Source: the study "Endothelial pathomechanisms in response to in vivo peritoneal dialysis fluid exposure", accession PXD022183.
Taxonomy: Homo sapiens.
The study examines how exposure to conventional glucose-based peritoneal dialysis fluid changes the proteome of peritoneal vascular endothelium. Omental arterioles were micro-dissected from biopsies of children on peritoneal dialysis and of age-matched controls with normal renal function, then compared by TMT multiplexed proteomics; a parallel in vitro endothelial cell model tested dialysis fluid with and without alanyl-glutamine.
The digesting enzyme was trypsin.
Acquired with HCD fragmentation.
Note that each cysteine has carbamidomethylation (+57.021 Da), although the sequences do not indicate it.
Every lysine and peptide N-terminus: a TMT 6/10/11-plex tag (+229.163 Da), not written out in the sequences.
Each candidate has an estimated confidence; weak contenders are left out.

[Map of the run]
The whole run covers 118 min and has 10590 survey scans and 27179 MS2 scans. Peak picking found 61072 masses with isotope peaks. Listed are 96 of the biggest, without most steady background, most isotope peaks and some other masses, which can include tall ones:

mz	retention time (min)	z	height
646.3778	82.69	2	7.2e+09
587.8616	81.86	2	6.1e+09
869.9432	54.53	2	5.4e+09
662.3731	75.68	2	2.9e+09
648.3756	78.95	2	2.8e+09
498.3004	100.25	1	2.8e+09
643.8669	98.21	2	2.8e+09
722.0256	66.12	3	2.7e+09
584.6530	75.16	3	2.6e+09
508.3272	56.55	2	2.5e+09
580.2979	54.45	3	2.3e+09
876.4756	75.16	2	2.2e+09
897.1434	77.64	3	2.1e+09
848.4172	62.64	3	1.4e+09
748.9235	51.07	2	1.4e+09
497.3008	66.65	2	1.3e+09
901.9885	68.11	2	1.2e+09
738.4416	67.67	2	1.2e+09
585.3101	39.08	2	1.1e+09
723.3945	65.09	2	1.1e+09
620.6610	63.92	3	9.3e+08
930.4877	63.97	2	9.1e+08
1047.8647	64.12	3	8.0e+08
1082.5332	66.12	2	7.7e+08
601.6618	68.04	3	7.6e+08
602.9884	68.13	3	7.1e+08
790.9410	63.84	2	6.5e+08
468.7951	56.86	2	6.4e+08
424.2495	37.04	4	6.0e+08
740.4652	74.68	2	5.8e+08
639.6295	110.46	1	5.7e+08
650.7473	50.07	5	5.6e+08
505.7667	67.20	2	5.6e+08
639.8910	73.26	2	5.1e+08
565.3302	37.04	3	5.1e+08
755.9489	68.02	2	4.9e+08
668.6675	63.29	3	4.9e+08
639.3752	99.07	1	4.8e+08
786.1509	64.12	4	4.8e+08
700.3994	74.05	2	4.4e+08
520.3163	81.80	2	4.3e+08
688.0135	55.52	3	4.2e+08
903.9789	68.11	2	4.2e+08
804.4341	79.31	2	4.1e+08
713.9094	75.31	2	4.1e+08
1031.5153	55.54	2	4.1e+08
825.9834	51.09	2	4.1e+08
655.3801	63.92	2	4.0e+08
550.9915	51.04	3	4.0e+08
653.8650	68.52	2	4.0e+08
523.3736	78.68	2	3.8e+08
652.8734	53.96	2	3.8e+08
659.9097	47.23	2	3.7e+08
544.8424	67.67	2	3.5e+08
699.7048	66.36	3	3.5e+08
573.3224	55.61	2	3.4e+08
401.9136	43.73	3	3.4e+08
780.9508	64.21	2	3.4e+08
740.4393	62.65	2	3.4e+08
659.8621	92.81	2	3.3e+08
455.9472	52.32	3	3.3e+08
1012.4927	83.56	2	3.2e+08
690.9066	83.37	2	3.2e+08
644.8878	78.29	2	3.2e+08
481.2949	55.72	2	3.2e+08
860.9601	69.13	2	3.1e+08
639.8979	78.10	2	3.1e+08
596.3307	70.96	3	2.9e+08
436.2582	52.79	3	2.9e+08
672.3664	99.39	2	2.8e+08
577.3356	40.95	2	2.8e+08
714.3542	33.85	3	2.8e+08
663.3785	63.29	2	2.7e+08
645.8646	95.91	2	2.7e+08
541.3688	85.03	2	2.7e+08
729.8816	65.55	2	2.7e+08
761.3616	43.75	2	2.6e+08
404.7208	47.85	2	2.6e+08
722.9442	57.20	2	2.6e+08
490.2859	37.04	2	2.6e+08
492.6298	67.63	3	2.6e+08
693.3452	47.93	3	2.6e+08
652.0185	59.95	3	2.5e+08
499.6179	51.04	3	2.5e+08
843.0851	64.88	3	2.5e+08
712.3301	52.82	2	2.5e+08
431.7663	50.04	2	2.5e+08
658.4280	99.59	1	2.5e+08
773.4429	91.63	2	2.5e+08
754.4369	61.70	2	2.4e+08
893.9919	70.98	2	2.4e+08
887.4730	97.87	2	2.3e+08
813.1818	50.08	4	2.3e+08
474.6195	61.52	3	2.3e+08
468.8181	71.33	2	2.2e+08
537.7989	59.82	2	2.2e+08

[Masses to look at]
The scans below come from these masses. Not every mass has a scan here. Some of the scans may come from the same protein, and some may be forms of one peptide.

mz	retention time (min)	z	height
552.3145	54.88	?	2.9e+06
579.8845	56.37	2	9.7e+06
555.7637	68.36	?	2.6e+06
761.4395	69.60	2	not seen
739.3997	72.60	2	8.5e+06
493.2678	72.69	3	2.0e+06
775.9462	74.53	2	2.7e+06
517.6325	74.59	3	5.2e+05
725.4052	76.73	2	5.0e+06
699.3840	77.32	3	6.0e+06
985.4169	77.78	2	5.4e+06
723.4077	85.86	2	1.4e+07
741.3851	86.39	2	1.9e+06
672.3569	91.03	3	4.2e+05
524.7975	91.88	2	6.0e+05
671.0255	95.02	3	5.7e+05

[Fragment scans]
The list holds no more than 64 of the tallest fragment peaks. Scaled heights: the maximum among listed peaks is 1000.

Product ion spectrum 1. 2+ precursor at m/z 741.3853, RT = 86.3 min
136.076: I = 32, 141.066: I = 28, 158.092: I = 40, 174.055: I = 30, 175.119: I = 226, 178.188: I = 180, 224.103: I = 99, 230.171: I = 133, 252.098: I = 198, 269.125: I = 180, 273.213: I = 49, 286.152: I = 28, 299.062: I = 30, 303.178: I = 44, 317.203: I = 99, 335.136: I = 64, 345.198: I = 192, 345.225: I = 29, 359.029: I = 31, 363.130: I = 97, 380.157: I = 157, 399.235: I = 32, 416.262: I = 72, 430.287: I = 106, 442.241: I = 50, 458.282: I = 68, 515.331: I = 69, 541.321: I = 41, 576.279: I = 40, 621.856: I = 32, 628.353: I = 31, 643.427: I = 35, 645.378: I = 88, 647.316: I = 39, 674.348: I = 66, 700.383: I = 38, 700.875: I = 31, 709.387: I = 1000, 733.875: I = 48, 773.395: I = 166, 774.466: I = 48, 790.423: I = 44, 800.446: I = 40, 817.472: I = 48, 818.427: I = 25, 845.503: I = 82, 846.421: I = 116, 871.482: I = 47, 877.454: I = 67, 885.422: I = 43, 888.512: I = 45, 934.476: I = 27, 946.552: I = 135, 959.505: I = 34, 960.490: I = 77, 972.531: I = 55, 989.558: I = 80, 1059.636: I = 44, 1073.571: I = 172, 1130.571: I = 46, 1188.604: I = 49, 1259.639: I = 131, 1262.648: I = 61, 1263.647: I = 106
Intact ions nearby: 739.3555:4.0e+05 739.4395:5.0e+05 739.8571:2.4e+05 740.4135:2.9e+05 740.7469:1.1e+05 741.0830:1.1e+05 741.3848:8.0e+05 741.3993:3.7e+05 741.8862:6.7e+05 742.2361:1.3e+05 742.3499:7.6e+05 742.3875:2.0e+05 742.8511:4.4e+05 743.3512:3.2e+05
Ions assigned:
ion	m/z
y1-NH3	158.092
y1	175.119
whole tag	230.171
a1	317.203
b1	345.198
y3	345.225
a2	430.287
y4-NH3	442.241
b2	458.282
b3-CH4SO	541.321
b4-CH4SO	628.353
prec-CH4SO²⁺	709.387
y6-NH3	773.395
y6	790.423
b5-CH4SO	846.421
y7	877.454
b6-CH4SO	959.505
y8-CH4SO	960.490
y9-CH4SO	1073.571
b8-CH4SO	1130.571
Putative IDs:
1. DLM(ox)SW(diox)INGIR	0.90
Protein: Spectrin alpha chain, non-erythrocytic 1 (SPTAN1, Q13813)

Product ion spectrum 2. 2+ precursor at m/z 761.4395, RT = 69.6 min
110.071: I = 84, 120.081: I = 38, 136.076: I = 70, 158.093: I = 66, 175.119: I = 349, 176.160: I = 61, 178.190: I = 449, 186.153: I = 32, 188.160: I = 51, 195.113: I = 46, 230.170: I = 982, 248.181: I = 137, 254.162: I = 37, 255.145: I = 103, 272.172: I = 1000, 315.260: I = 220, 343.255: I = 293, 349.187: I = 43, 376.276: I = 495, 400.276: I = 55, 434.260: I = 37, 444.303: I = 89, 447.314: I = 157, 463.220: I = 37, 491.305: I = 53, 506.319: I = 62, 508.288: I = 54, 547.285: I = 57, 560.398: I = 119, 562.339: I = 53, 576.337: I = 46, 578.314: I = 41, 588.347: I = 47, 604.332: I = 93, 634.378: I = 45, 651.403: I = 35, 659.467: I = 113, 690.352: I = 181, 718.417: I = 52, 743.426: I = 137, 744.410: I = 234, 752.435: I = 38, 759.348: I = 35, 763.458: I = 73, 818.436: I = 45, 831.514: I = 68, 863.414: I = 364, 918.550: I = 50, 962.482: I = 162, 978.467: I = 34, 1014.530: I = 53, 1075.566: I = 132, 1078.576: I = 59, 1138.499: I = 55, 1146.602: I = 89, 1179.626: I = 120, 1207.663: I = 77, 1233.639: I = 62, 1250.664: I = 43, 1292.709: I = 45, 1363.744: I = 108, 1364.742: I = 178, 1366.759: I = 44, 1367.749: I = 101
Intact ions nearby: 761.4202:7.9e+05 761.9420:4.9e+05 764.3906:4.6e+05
Ions assigned:
ion	m/z
whole tag	230.170
a1	315.260
b1	343.255
y1	376.276
b2	444.303
y2	447.314
y3	560.398
a3	576.337
b3	604.332
y4	659.467
prec-H2O²⁺	752.435
y6	831.514
b6	863.414
y7	918.550
b7	962.482
b8	1075.566
y8	1078.576
b9	1146.602
y9	1179.626
Putative IDs:
1. ITCSGDVLAK	0.99
Protein: Immunoglobulin lambda variable 3-27 (IGLV3-27, P01718)

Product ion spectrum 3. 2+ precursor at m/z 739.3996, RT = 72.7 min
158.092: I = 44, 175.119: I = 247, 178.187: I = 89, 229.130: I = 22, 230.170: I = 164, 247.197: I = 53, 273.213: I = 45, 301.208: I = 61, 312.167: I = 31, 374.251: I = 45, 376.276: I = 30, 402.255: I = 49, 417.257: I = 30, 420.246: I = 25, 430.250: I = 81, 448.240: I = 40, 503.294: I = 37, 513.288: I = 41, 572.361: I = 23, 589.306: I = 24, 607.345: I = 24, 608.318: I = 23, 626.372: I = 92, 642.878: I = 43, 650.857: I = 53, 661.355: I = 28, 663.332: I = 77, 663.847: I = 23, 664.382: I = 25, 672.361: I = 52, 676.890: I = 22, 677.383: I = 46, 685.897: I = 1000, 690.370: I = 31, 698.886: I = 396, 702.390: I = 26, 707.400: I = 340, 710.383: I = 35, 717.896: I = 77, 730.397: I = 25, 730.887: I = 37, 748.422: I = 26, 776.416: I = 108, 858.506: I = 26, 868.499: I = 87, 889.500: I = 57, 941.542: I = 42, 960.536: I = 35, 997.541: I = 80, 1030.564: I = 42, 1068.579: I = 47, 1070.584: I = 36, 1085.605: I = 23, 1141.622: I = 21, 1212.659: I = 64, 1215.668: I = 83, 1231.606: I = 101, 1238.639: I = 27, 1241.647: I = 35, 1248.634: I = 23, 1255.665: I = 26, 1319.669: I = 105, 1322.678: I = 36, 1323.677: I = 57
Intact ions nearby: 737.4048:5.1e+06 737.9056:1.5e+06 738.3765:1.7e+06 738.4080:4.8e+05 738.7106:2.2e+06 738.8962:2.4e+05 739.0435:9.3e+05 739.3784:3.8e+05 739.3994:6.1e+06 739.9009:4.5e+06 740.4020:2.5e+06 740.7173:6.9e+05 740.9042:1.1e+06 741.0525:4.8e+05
Ions assigned:
ion	m/z
y1-NH3	158.092
y1	175.119
y2-NH3	229.130
whole tag	230.170
a1	420.246
b1	448.240
y6	589.306
b3	663.332
y7	702.390
prec-H2O²⁺	730.397
prec-NH3²⁺	730.887
a4	748.422
b4	776.416
b5	889.500
b6	960.536
y10	1030.564
Putative IDs:
1. W(diox)SQLLANSAAR	0.90
Protein: Spectrin alpha chain, non-erythrocytic 1 (SPTAN1, Q13813)

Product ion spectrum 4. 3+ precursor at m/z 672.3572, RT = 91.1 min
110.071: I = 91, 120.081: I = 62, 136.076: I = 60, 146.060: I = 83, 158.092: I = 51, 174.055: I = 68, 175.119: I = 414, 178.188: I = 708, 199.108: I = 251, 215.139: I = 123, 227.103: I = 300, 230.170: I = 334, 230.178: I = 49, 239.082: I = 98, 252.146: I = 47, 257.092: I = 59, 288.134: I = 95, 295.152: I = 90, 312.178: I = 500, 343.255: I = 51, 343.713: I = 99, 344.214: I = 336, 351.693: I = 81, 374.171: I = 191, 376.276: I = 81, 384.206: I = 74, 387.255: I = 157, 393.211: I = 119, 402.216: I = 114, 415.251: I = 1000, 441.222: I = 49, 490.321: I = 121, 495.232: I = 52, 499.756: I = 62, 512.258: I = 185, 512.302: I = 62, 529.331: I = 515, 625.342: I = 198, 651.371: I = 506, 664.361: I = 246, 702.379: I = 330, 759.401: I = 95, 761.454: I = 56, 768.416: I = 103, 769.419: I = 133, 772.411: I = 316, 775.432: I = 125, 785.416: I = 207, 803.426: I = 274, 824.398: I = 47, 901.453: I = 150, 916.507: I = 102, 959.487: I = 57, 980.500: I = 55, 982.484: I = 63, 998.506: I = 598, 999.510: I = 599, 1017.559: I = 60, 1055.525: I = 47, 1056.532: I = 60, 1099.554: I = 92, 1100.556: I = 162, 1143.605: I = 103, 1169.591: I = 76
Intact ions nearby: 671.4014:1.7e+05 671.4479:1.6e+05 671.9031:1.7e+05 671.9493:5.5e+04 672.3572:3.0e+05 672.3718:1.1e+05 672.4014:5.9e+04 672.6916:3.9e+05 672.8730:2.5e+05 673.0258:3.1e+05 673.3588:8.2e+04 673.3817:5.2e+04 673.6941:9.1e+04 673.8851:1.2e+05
Ions assigned:
ion	m/z
imm H	110.071
imm F	120.081
y1-NH3	158.092
y1	175.119
internal TP	199.108
internal TL	215.139
internal PE	227.103
whole tag	230.170
internal PW(kyn)	288.134
y2-NH3	295.152
y2	312.178
b1	344.214
internal PEF	374.171
a2	387.255
b2	415.251
y3	441.222
y4-NH3	495.232
y8²⁺	499.756
y4	512.258
b3	512.302
y5	625.342
b4	702.379
y6	772.411
a5	775.432
b5-H2O	785.416
b5	803.426
y7	901.453
b6	916.507
y8-H2O	980.500
y8	998.506
y8 isotope	999.510
b7	1017.559
y9	1099.554
Putative IDs:
1. NAPW(kyn)TLTPEFLAEHR	0.90
Protein: Choline-phosphate cytidylyltransferase A (PCYT1A, P49585)

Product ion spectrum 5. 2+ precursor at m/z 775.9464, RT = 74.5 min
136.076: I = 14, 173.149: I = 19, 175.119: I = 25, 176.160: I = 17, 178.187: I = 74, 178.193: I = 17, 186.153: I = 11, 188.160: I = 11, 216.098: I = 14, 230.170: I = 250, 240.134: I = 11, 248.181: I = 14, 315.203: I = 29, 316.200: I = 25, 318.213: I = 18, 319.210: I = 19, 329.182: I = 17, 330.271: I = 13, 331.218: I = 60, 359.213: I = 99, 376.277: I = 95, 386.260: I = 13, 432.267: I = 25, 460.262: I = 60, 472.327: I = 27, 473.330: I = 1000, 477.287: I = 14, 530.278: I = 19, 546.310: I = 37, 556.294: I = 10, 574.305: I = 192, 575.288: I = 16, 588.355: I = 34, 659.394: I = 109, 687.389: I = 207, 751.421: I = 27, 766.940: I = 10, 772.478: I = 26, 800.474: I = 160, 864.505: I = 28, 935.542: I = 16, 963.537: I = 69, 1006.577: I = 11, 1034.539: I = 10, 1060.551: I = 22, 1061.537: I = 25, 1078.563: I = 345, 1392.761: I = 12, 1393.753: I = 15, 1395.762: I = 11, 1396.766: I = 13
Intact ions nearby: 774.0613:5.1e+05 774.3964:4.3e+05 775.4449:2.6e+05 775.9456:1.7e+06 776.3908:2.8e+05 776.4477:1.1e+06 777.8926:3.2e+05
Ions assigned:
ion	m/z
imm Y	136.076
internal TN	216.098
whole tag	230.170
internal TNL	329.182
a1	331.218
b1	359.213
y1	376.277
a2	432.267
b2	460.262
y2	473.330
b3-H2O	556.294
b3	574.305
y3	588.355
a4	659.394
b4	687.389
y4	751.421
prec-H2O²⁺	766.940
a5	772.478
b5	800.474
y5	864.505
a6	935.542
b6	963.537
b7-H2O	1060.551
b7-NH3	1061.537
b7	1078.563
Putative IDs:
1. ETNLLYDPK	0.99
Protein: Glutamyl aminopeptidase (ENPEP, Q07075)

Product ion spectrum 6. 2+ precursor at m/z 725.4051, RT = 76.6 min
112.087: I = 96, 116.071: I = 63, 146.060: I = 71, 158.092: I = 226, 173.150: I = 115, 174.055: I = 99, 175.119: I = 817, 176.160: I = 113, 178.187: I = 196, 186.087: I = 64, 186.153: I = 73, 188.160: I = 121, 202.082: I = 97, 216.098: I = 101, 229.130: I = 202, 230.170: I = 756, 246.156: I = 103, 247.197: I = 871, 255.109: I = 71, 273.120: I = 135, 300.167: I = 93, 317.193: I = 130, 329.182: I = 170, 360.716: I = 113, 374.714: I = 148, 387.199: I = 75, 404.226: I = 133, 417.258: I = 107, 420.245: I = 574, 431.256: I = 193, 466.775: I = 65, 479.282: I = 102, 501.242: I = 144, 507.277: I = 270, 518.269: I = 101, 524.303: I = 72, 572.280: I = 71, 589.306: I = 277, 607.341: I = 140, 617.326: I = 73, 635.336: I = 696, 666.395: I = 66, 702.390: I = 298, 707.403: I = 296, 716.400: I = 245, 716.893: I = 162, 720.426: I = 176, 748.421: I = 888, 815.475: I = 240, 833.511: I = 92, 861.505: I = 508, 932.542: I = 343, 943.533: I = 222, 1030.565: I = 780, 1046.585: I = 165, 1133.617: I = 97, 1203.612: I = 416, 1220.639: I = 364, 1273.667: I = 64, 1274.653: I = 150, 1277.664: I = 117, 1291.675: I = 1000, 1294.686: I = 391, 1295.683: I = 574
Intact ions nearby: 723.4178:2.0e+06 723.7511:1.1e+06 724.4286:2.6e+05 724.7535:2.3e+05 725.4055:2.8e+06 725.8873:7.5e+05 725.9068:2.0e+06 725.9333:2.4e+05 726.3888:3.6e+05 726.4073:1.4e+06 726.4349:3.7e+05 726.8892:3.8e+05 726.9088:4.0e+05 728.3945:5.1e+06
Against scan 3, the neutral mass is about 27.99 Da lighter. Recurring here: that scan's y1, y6, y7 and y10. Shifted by that mass: scan 3's b1 to 420.245, b3 to 635.336, b4 to 748.421, b5 to 861.505, b6 to 932.542.
Ions assigned:
ion	m/z
imm R-NH3	112.087
y1-NH3	158.092
y1	175.119
internal AN	186.087
internal NS	202.082
internal SQ	216.098
y2-NH3	229.130
whole tag	230.170
y2	246.156
internal ANS-H2O	255.109
internal ANS	273.120
y3-NH3	300.167
y3	317.193
internal SQL	329.182
y4-NH3	387.199
y4	404.226
b1	420.245
a2	479.282
y5-NH3	501.242
b2	507.277
y5	518.269
y6-NH3	572.280
y6	589.306
a3	607.341
b3-H2O	617.326
b3	635.336
y7	702.390
prec-H2O²⁺	716.400
prec-NH3²⁺	716.893
a4	720.426
b4	748.421
y8	815.475
a5	833.511
b5	861.505
b6	932.542
y9	943.533
y10	1030.565
b7	1046.585
b8	1133.617
Putative IDs:
1. W(kyn)SQLLANSAAR	0.90
Protein: Spectrin alpha chain, non-erythrocytic 1 (SPTAN1, Q13813)

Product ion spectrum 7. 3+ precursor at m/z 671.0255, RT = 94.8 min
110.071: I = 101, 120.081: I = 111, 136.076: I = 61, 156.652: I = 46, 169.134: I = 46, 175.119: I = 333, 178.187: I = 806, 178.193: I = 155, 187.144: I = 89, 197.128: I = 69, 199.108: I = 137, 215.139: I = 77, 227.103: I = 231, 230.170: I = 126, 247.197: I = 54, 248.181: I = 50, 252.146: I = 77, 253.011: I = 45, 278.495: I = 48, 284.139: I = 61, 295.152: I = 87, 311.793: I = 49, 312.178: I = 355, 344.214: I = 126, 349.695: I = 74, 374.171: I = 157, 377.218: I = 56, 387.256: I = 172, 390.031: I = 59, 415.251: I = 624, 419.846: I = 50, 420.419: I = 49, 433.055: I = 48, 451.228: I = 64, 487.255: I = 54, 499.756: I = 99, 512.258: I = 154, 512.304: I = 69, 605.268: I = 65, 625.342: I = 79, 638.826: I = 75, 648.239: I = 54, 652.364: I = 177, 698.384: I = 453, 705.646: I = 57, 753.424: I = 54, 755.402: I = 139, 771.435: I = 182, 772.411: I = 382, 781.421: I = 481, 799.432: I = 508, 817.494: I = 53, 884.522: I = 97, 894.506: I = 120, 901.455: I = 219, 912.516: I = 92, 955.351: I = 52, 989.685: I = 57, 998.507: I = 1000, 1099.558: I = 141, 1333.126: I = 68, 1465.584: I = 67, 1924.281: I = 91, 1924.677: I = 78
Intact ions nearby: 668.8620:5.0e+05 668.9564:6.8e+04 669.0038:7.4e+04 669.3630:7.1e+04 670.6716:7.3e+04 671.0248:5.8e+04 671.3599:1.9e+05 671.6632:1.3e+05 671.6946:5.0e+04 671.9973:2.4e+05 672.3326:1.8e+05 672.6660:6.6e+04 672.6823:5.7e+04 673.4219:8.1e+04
Against scan 4, this peptide measures about 4.00 Da lighter. Shared peaks include scan 4's y2, y4, y5, y6, y7, y8, y8²⁺ and y9. Moved by the same mass: scan 4's b4 to 698.384, b5 to 799.432, b6 to 912.516.
Ions assigned:
ion	m/z
imm H	110.071
imm F	120.081
y1	175.119
internal TL-CO	187.144
internal TL-H2O	197.128
internal TP	199.108
internal TL	215.139
internal PE	227.103
whole tag	230.170
internal PW	284.139
y2-NH3	295.152
y2	312.178
b1	344.214
internal PEF	374.171
a2	387.256
b2	415.251
y7²⁺	451.228
internal PEFL	487.255
y8²⁺	499.756
y4	512.258
b3	512.304
y5	625.342
b4	698.384
a5	771.435
y6	772.411
b5-H2O	781.421
b5	799.432
a6	884.522
b6-H2O	894.506
y7	901.455
b6	912.516
y8	998.507
y9	1099.558
Putative IDs:
1. NAPWTLTPEFLAEHR	0.99
Protein: Choline-phosphate cytidylyltransferase A (PCYT1A, P49585)

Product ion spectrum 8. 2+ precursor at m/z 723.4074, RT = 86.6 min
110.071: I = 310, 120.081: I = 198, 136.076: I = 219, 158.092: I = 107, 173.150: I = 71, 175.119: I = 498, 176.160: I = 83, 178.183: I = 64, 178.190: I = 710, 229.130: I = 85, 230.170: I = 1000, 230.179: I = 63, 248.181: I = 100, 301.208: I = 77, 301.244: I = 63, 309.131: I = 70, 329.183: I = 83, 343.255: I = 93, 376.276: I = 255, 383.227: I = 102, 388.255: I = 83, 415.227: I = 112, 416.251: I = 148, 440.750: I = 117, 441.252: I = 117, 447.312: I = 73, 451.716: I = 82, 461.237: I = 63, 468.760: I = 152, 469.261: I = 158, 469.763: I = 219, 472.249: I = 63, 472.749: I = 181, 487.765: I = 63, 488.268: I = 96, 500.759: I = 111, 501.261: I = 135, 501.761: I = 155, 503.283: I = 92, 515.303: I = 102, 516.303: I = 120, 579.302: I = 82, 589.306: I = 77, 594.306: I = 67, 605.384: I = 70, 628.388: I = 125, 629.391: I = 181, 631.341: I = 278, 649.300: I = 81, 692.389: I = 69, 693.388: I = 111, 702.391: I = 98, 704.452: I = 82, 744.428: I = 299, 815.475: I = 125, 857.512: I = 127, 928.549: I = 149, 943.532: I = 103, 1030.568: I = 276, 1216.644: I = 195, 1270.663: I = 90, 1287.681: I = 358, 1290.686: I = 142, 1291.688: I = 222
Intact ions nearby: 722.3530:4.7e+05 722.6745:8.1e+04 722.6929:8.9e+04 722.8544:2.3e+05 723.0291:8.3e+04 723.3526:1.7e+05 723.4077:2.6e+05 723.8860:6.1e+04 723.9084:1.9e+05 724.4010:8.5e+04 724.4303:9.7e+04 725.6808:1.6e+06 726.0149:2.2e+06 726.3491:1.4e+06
Relative to scan 6, this peptide measures about 4.00 Da lighter. Recurring here: that scan's y1, y6, y7, y8, y9 and y10. Shifted by that mass: that scan's b1 to 416.251, b2 to 503.283, b3 to 631.341, b4 to 744.428, b5 to 857.512.
Ions assigned:
ion	m/z
y1-NH3	158.092
y1	175.119
y2-NH3	229.130
whole tag	230.170
internal SQL	329.183
a1	388.255
b1	416.251
b2	503.283
y6	589.306
b3	631.341
y7	702.391
b4	744.428
y8	815.475
b5	857.512
b6	928.549
y9	943.532
y10	1030.568
Putative IDs:
1. WSQLLANSAAR	0.99
Protein: Spectrin alpha chain, non-erythrocytic 1 (SPTAN1, Q13813)

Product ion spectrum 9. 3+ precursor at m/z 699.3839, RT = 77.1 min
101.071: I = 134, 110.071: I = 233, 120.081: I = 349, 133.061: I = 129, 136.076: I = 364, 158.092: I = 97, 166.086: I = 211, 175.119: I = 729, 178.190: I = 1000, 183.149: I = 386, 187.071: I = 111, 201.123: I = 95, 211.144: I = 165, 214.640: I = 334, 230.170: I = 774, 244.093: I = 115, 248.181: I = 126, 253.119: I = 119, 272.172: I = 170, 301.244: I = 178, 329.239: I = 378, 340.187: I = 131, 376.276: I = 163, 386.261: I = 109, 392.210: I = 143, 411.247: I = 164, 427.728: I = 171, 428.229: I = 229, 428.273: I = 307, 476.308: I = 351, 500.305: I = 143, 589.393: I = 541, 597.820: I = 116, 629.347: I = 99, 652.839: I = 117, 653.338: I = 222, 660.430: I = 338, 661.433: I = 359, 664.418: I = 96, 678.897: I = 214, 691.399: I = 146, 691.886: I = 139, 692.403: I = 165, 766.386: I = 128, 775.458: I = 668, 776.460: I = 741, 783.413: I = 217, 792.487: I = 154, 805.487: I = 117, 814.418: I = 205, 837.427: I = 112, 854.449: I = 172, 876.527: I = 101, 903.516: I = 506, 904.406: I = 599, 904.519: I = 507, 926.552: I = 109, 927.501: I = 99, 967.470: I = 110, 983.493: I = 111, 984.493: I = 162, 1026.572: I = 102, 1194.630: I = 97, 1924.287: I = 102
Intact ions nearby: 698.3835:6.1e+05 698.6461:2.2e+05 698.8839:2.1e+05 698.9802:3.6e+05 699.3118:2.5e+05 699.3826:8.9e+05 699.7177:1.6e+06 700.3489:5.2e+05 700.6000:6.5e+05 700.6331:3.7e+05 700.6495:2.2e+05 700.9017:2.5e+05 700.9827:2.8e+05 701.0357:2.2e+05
Ions assigned:
ion	m/z
imm Q	101.071
imm F	120.081
y1-NH3	158.092
y1	175.119
y3²⁺	214.640
whole tag	230.170
a1	301.244
b1	329.239
internal PIE	340.187
y6²⁺	392.210
y3-NH3	411.247
y7²⁺	427.728
y3	428.273
b2	476.308
b3	589.393
y11-NH3²⁺	652.839
b4	660.430
y6-NH3	766.386
b5	775.458
y6	783.413
y7-NH3	837.427
y7	854.449
b6	903.516
b6 isotope	904.519
y8	983.493
Putative IDs:
1. VFLADQPIEAPEEPRR	0.99
Protein: Utrophin (UTRN, P46939)

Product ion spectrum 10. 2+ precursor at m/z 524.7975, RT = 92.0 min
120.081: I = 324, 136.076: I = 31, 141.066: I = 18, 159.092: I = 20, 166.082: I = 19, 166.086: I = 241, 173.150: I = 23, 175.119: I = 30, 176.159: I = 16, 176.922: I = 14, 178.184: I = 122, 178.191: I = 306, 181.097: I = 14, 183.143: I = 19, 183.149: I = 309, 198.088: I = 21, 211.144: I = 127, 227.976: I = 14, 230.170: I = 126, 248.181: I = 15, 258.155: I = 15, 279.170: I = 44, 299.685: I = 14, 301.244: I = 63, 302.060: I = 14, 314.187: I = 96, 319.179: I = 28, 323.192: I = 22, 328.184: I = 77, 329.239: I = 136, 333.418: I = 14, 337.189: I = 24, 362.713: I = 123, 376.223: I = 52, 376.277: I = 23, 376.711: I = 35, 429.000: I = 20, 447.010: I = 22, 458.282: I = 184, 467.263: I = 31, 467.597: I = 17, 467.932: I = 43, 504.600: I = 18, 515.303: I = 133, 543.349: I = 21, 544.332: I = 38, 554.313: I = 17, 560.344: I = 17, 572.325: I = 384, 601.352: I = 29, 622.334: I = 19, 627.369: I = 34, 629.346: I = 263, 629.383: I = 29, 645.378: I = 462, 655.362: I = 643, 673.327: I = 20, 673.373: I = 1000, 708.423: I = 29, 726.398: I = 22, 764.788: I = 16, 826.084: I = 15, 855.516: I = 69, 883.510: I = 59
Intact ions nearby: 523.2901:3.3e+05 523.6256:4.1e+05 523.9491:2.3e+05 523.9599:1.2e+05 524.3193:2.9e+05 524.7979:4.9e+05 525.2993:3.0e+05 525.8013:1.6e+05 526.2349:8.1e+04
Ions assigned:
ion	m/z
imm F	120.081
y1	166.086
internal PL-CO	183.149
internal PL	211.144
whole tag	230.170
y2	279.170
a1	301.244
b1	329.239
y3	376.223
b2	458.282
b3	515.303
a4	544.332
b4-H2O	554.313
b4	572.325
a5	645.378
b5-H2O	655.362
b5	673.373
a7	855.516
b7	883.510
Putative IDs:
1. VEGGTPLF	0.99
Protein: Dihydrolipoyllysine-residue succinyltransferase component of 2-oxoglutarate dehydrogenase complex, mitochondrial (DLST, P36957)

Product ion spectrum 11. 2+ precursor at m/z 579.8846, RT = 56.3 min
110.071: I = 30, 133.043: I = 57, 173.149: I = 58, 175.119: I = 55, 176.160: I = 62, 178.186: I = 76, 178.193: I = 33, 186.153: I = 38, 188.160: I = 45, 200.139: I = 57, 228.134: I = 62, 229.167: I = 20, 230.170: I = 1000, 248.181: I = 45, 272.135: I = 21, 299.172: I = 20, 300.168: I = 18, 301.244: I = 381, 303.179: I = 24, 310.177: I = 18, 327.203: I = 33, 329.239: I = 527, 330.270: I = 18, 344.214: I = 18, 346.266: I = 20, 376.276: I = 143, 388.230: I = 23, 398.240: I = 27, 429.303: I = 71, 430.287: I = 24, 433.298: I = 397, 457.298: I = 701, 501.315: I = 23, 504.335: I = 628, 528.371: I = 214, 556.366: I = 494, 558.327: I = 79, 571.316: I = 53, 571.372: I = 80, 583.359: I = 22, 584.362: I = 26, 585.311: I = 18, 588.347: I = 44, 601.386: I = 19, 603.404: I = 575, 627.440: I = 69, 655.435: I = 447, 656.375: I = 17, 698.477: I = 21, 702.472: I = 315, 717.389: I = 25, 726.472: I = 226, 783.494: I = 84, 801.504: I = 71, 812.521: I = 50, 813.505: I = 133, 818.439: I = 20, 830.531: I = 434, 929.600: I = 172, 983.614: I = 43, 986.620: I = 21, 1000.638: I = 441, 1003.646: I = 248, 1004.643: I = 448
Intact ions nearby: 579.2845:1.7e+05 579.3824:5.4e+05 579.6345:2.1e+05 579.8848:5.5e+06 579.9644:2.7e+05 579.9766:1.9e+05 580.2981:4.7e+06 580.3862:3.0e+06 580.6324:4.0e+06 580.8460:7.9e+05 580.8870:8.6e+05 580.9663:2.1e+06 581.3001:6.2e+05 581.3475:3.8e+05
Ions assigned:
ion	m/z
internal QV-CO	200.139
internal QV	228.134
whole tag	230.170
a1	301.244
internal QVV	327.203
b1	329.239
y1	376.276
internal QVVA	398.240
a2	429.303
y2	433.298
b2	457.298
y3	504.335
a3	528.371
b3	556.366
prec-NH3²⁺	571.372
y4	603.404
a4	627.440
b4	655.435
a5	698.477
y5	702.472
b5	726.472
b6	783.494
y6-NH3	813.505
y6	830.531
Putative IDs:
1. VQVVAGK	0.99
Protein: Kininogen-1 (KNG1, P01042)

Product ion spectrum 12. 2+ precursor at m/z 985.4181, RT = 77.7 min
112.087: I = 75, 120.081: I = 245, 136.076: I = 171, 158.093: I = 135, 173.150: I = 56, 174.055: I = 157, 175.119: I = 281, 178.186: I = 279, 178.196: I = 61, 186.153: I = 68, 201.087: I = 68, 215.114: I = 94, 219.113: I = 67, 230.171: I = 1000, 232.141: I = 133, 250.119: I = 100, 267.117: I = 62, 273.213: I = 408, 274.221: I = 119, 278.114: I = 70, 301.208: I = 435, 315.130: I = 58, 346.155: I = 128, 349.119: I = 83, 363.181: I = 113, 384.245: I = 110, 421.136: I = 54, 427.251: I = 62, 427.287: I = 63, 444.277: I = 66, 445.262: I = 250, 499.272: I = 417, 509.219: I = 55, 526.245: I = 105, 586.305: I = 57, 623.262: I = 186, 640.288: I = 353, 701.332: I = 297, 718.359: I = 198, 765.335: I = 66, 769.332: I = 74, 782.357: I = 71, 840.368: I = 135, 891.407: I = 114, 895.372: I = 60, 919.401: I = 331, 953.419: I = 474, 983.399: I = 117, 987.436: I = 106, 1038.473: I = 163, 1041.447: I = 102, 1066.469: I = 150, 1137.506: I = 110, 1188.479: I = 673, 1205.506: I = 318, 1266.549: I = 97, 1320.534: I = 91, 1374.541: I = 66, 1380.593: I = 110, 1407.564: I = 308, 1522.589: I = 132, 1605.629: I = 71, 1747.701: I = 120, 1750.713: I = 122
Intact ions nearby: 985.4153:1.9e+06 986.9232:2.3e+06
Ions assigned:
ion	m/z
imm R-NH3	112.087
imm F	120.081
imm Y	136.076
y1-NH3	158.093
y1	175.119
internal AE	201.087
y2-NH3	215.114
internal FA	219.113
whole tag	230.171
y2	232.141
internal NY-CO	250.119
a1	273.213
internal NY	278.114
b1	301.208
internal AEN	315.130
y3-NH3	346.155
y3	363.181
b2-CH4SO	384.245
internal SDW(diox)	421.136
b3-CH4SO	499.272
y4-NH3	509.219
y4	526.245
b4-CH4SO	586.305
y5-NH3	623.262
y5	640.288
b5-CH4SO	701.332
b5	765.335
y6	769.332
y7	840.368
b6-CH4SO	919.401
prec-CH4SO²⁺	953.419
b6	983.399
y8	987.436
b7-CH4SO	1066.469
b8-CH4SO	1137.506
y9-NH3	1188.479
y9	1205.506
b9-CH4SO	1266.549
y10	1320.534
b10-CH4SO	1380.593
y11	1407.564
y12	1522.589
y13-CH4SO	1605.629
Putative IDs:
1. AM(ox)DSDW(diox)FAENYMGR	0.90
Protein: Trifunctional enzyme subunit beta, mitochondrial (HADHB, P55084)

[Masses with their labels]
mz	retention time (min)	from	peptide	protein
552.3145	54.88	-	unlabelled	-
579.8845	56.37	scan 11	VQVVAGK	KNG1
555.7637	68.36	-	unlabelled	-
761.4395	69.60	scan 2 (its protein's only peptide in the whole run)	ITCSGDVLAK	IGLV3-27 (rests on one peptide)
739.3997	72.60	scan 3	W(diox)SQLLANSAAR	SPTAN1
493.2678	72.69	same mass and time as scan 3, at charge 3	W(diox)SQLLANSAAR	SPTAN1
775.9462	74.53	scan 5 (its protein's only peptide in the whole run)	ETNLLYDPK	ENPEP (rests on one peptide)
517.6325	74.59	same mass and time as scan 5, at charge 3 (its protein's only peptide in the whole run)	ETNLLYDPK	ENPEP (rests on one peptide)
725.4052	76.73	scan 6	W(kyn)SQLLANSAAR	SPTAN1
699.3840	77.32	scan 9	VFLADQPIEAPEEPRR	UTRN
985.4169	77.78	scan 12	AM(ox)DSDW(diox)FAENYMGR	HADHB
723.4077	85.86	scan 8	WSQLLANSAAR	SPTAN1
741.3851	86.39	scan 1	DLM(ox)SW(diox)INGIR	SPTAN1
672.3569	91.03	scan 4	NAPW(kyn)TLTPEFLAEHR	PCYT1A
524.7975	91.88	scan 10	VEGGTPLF	DLST
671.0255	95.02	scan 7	NAPWTLTPEFLAEHR	PCYT1A

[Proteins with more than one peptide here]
- Scans 1, 3, 6 and 8: 2 peptides of Spectrin alpha chain, non-erythrocytic 1 (SPTAN1, Q13813). These scans cover residues 1350-1359 and 2065-2075 of its 2472 residues.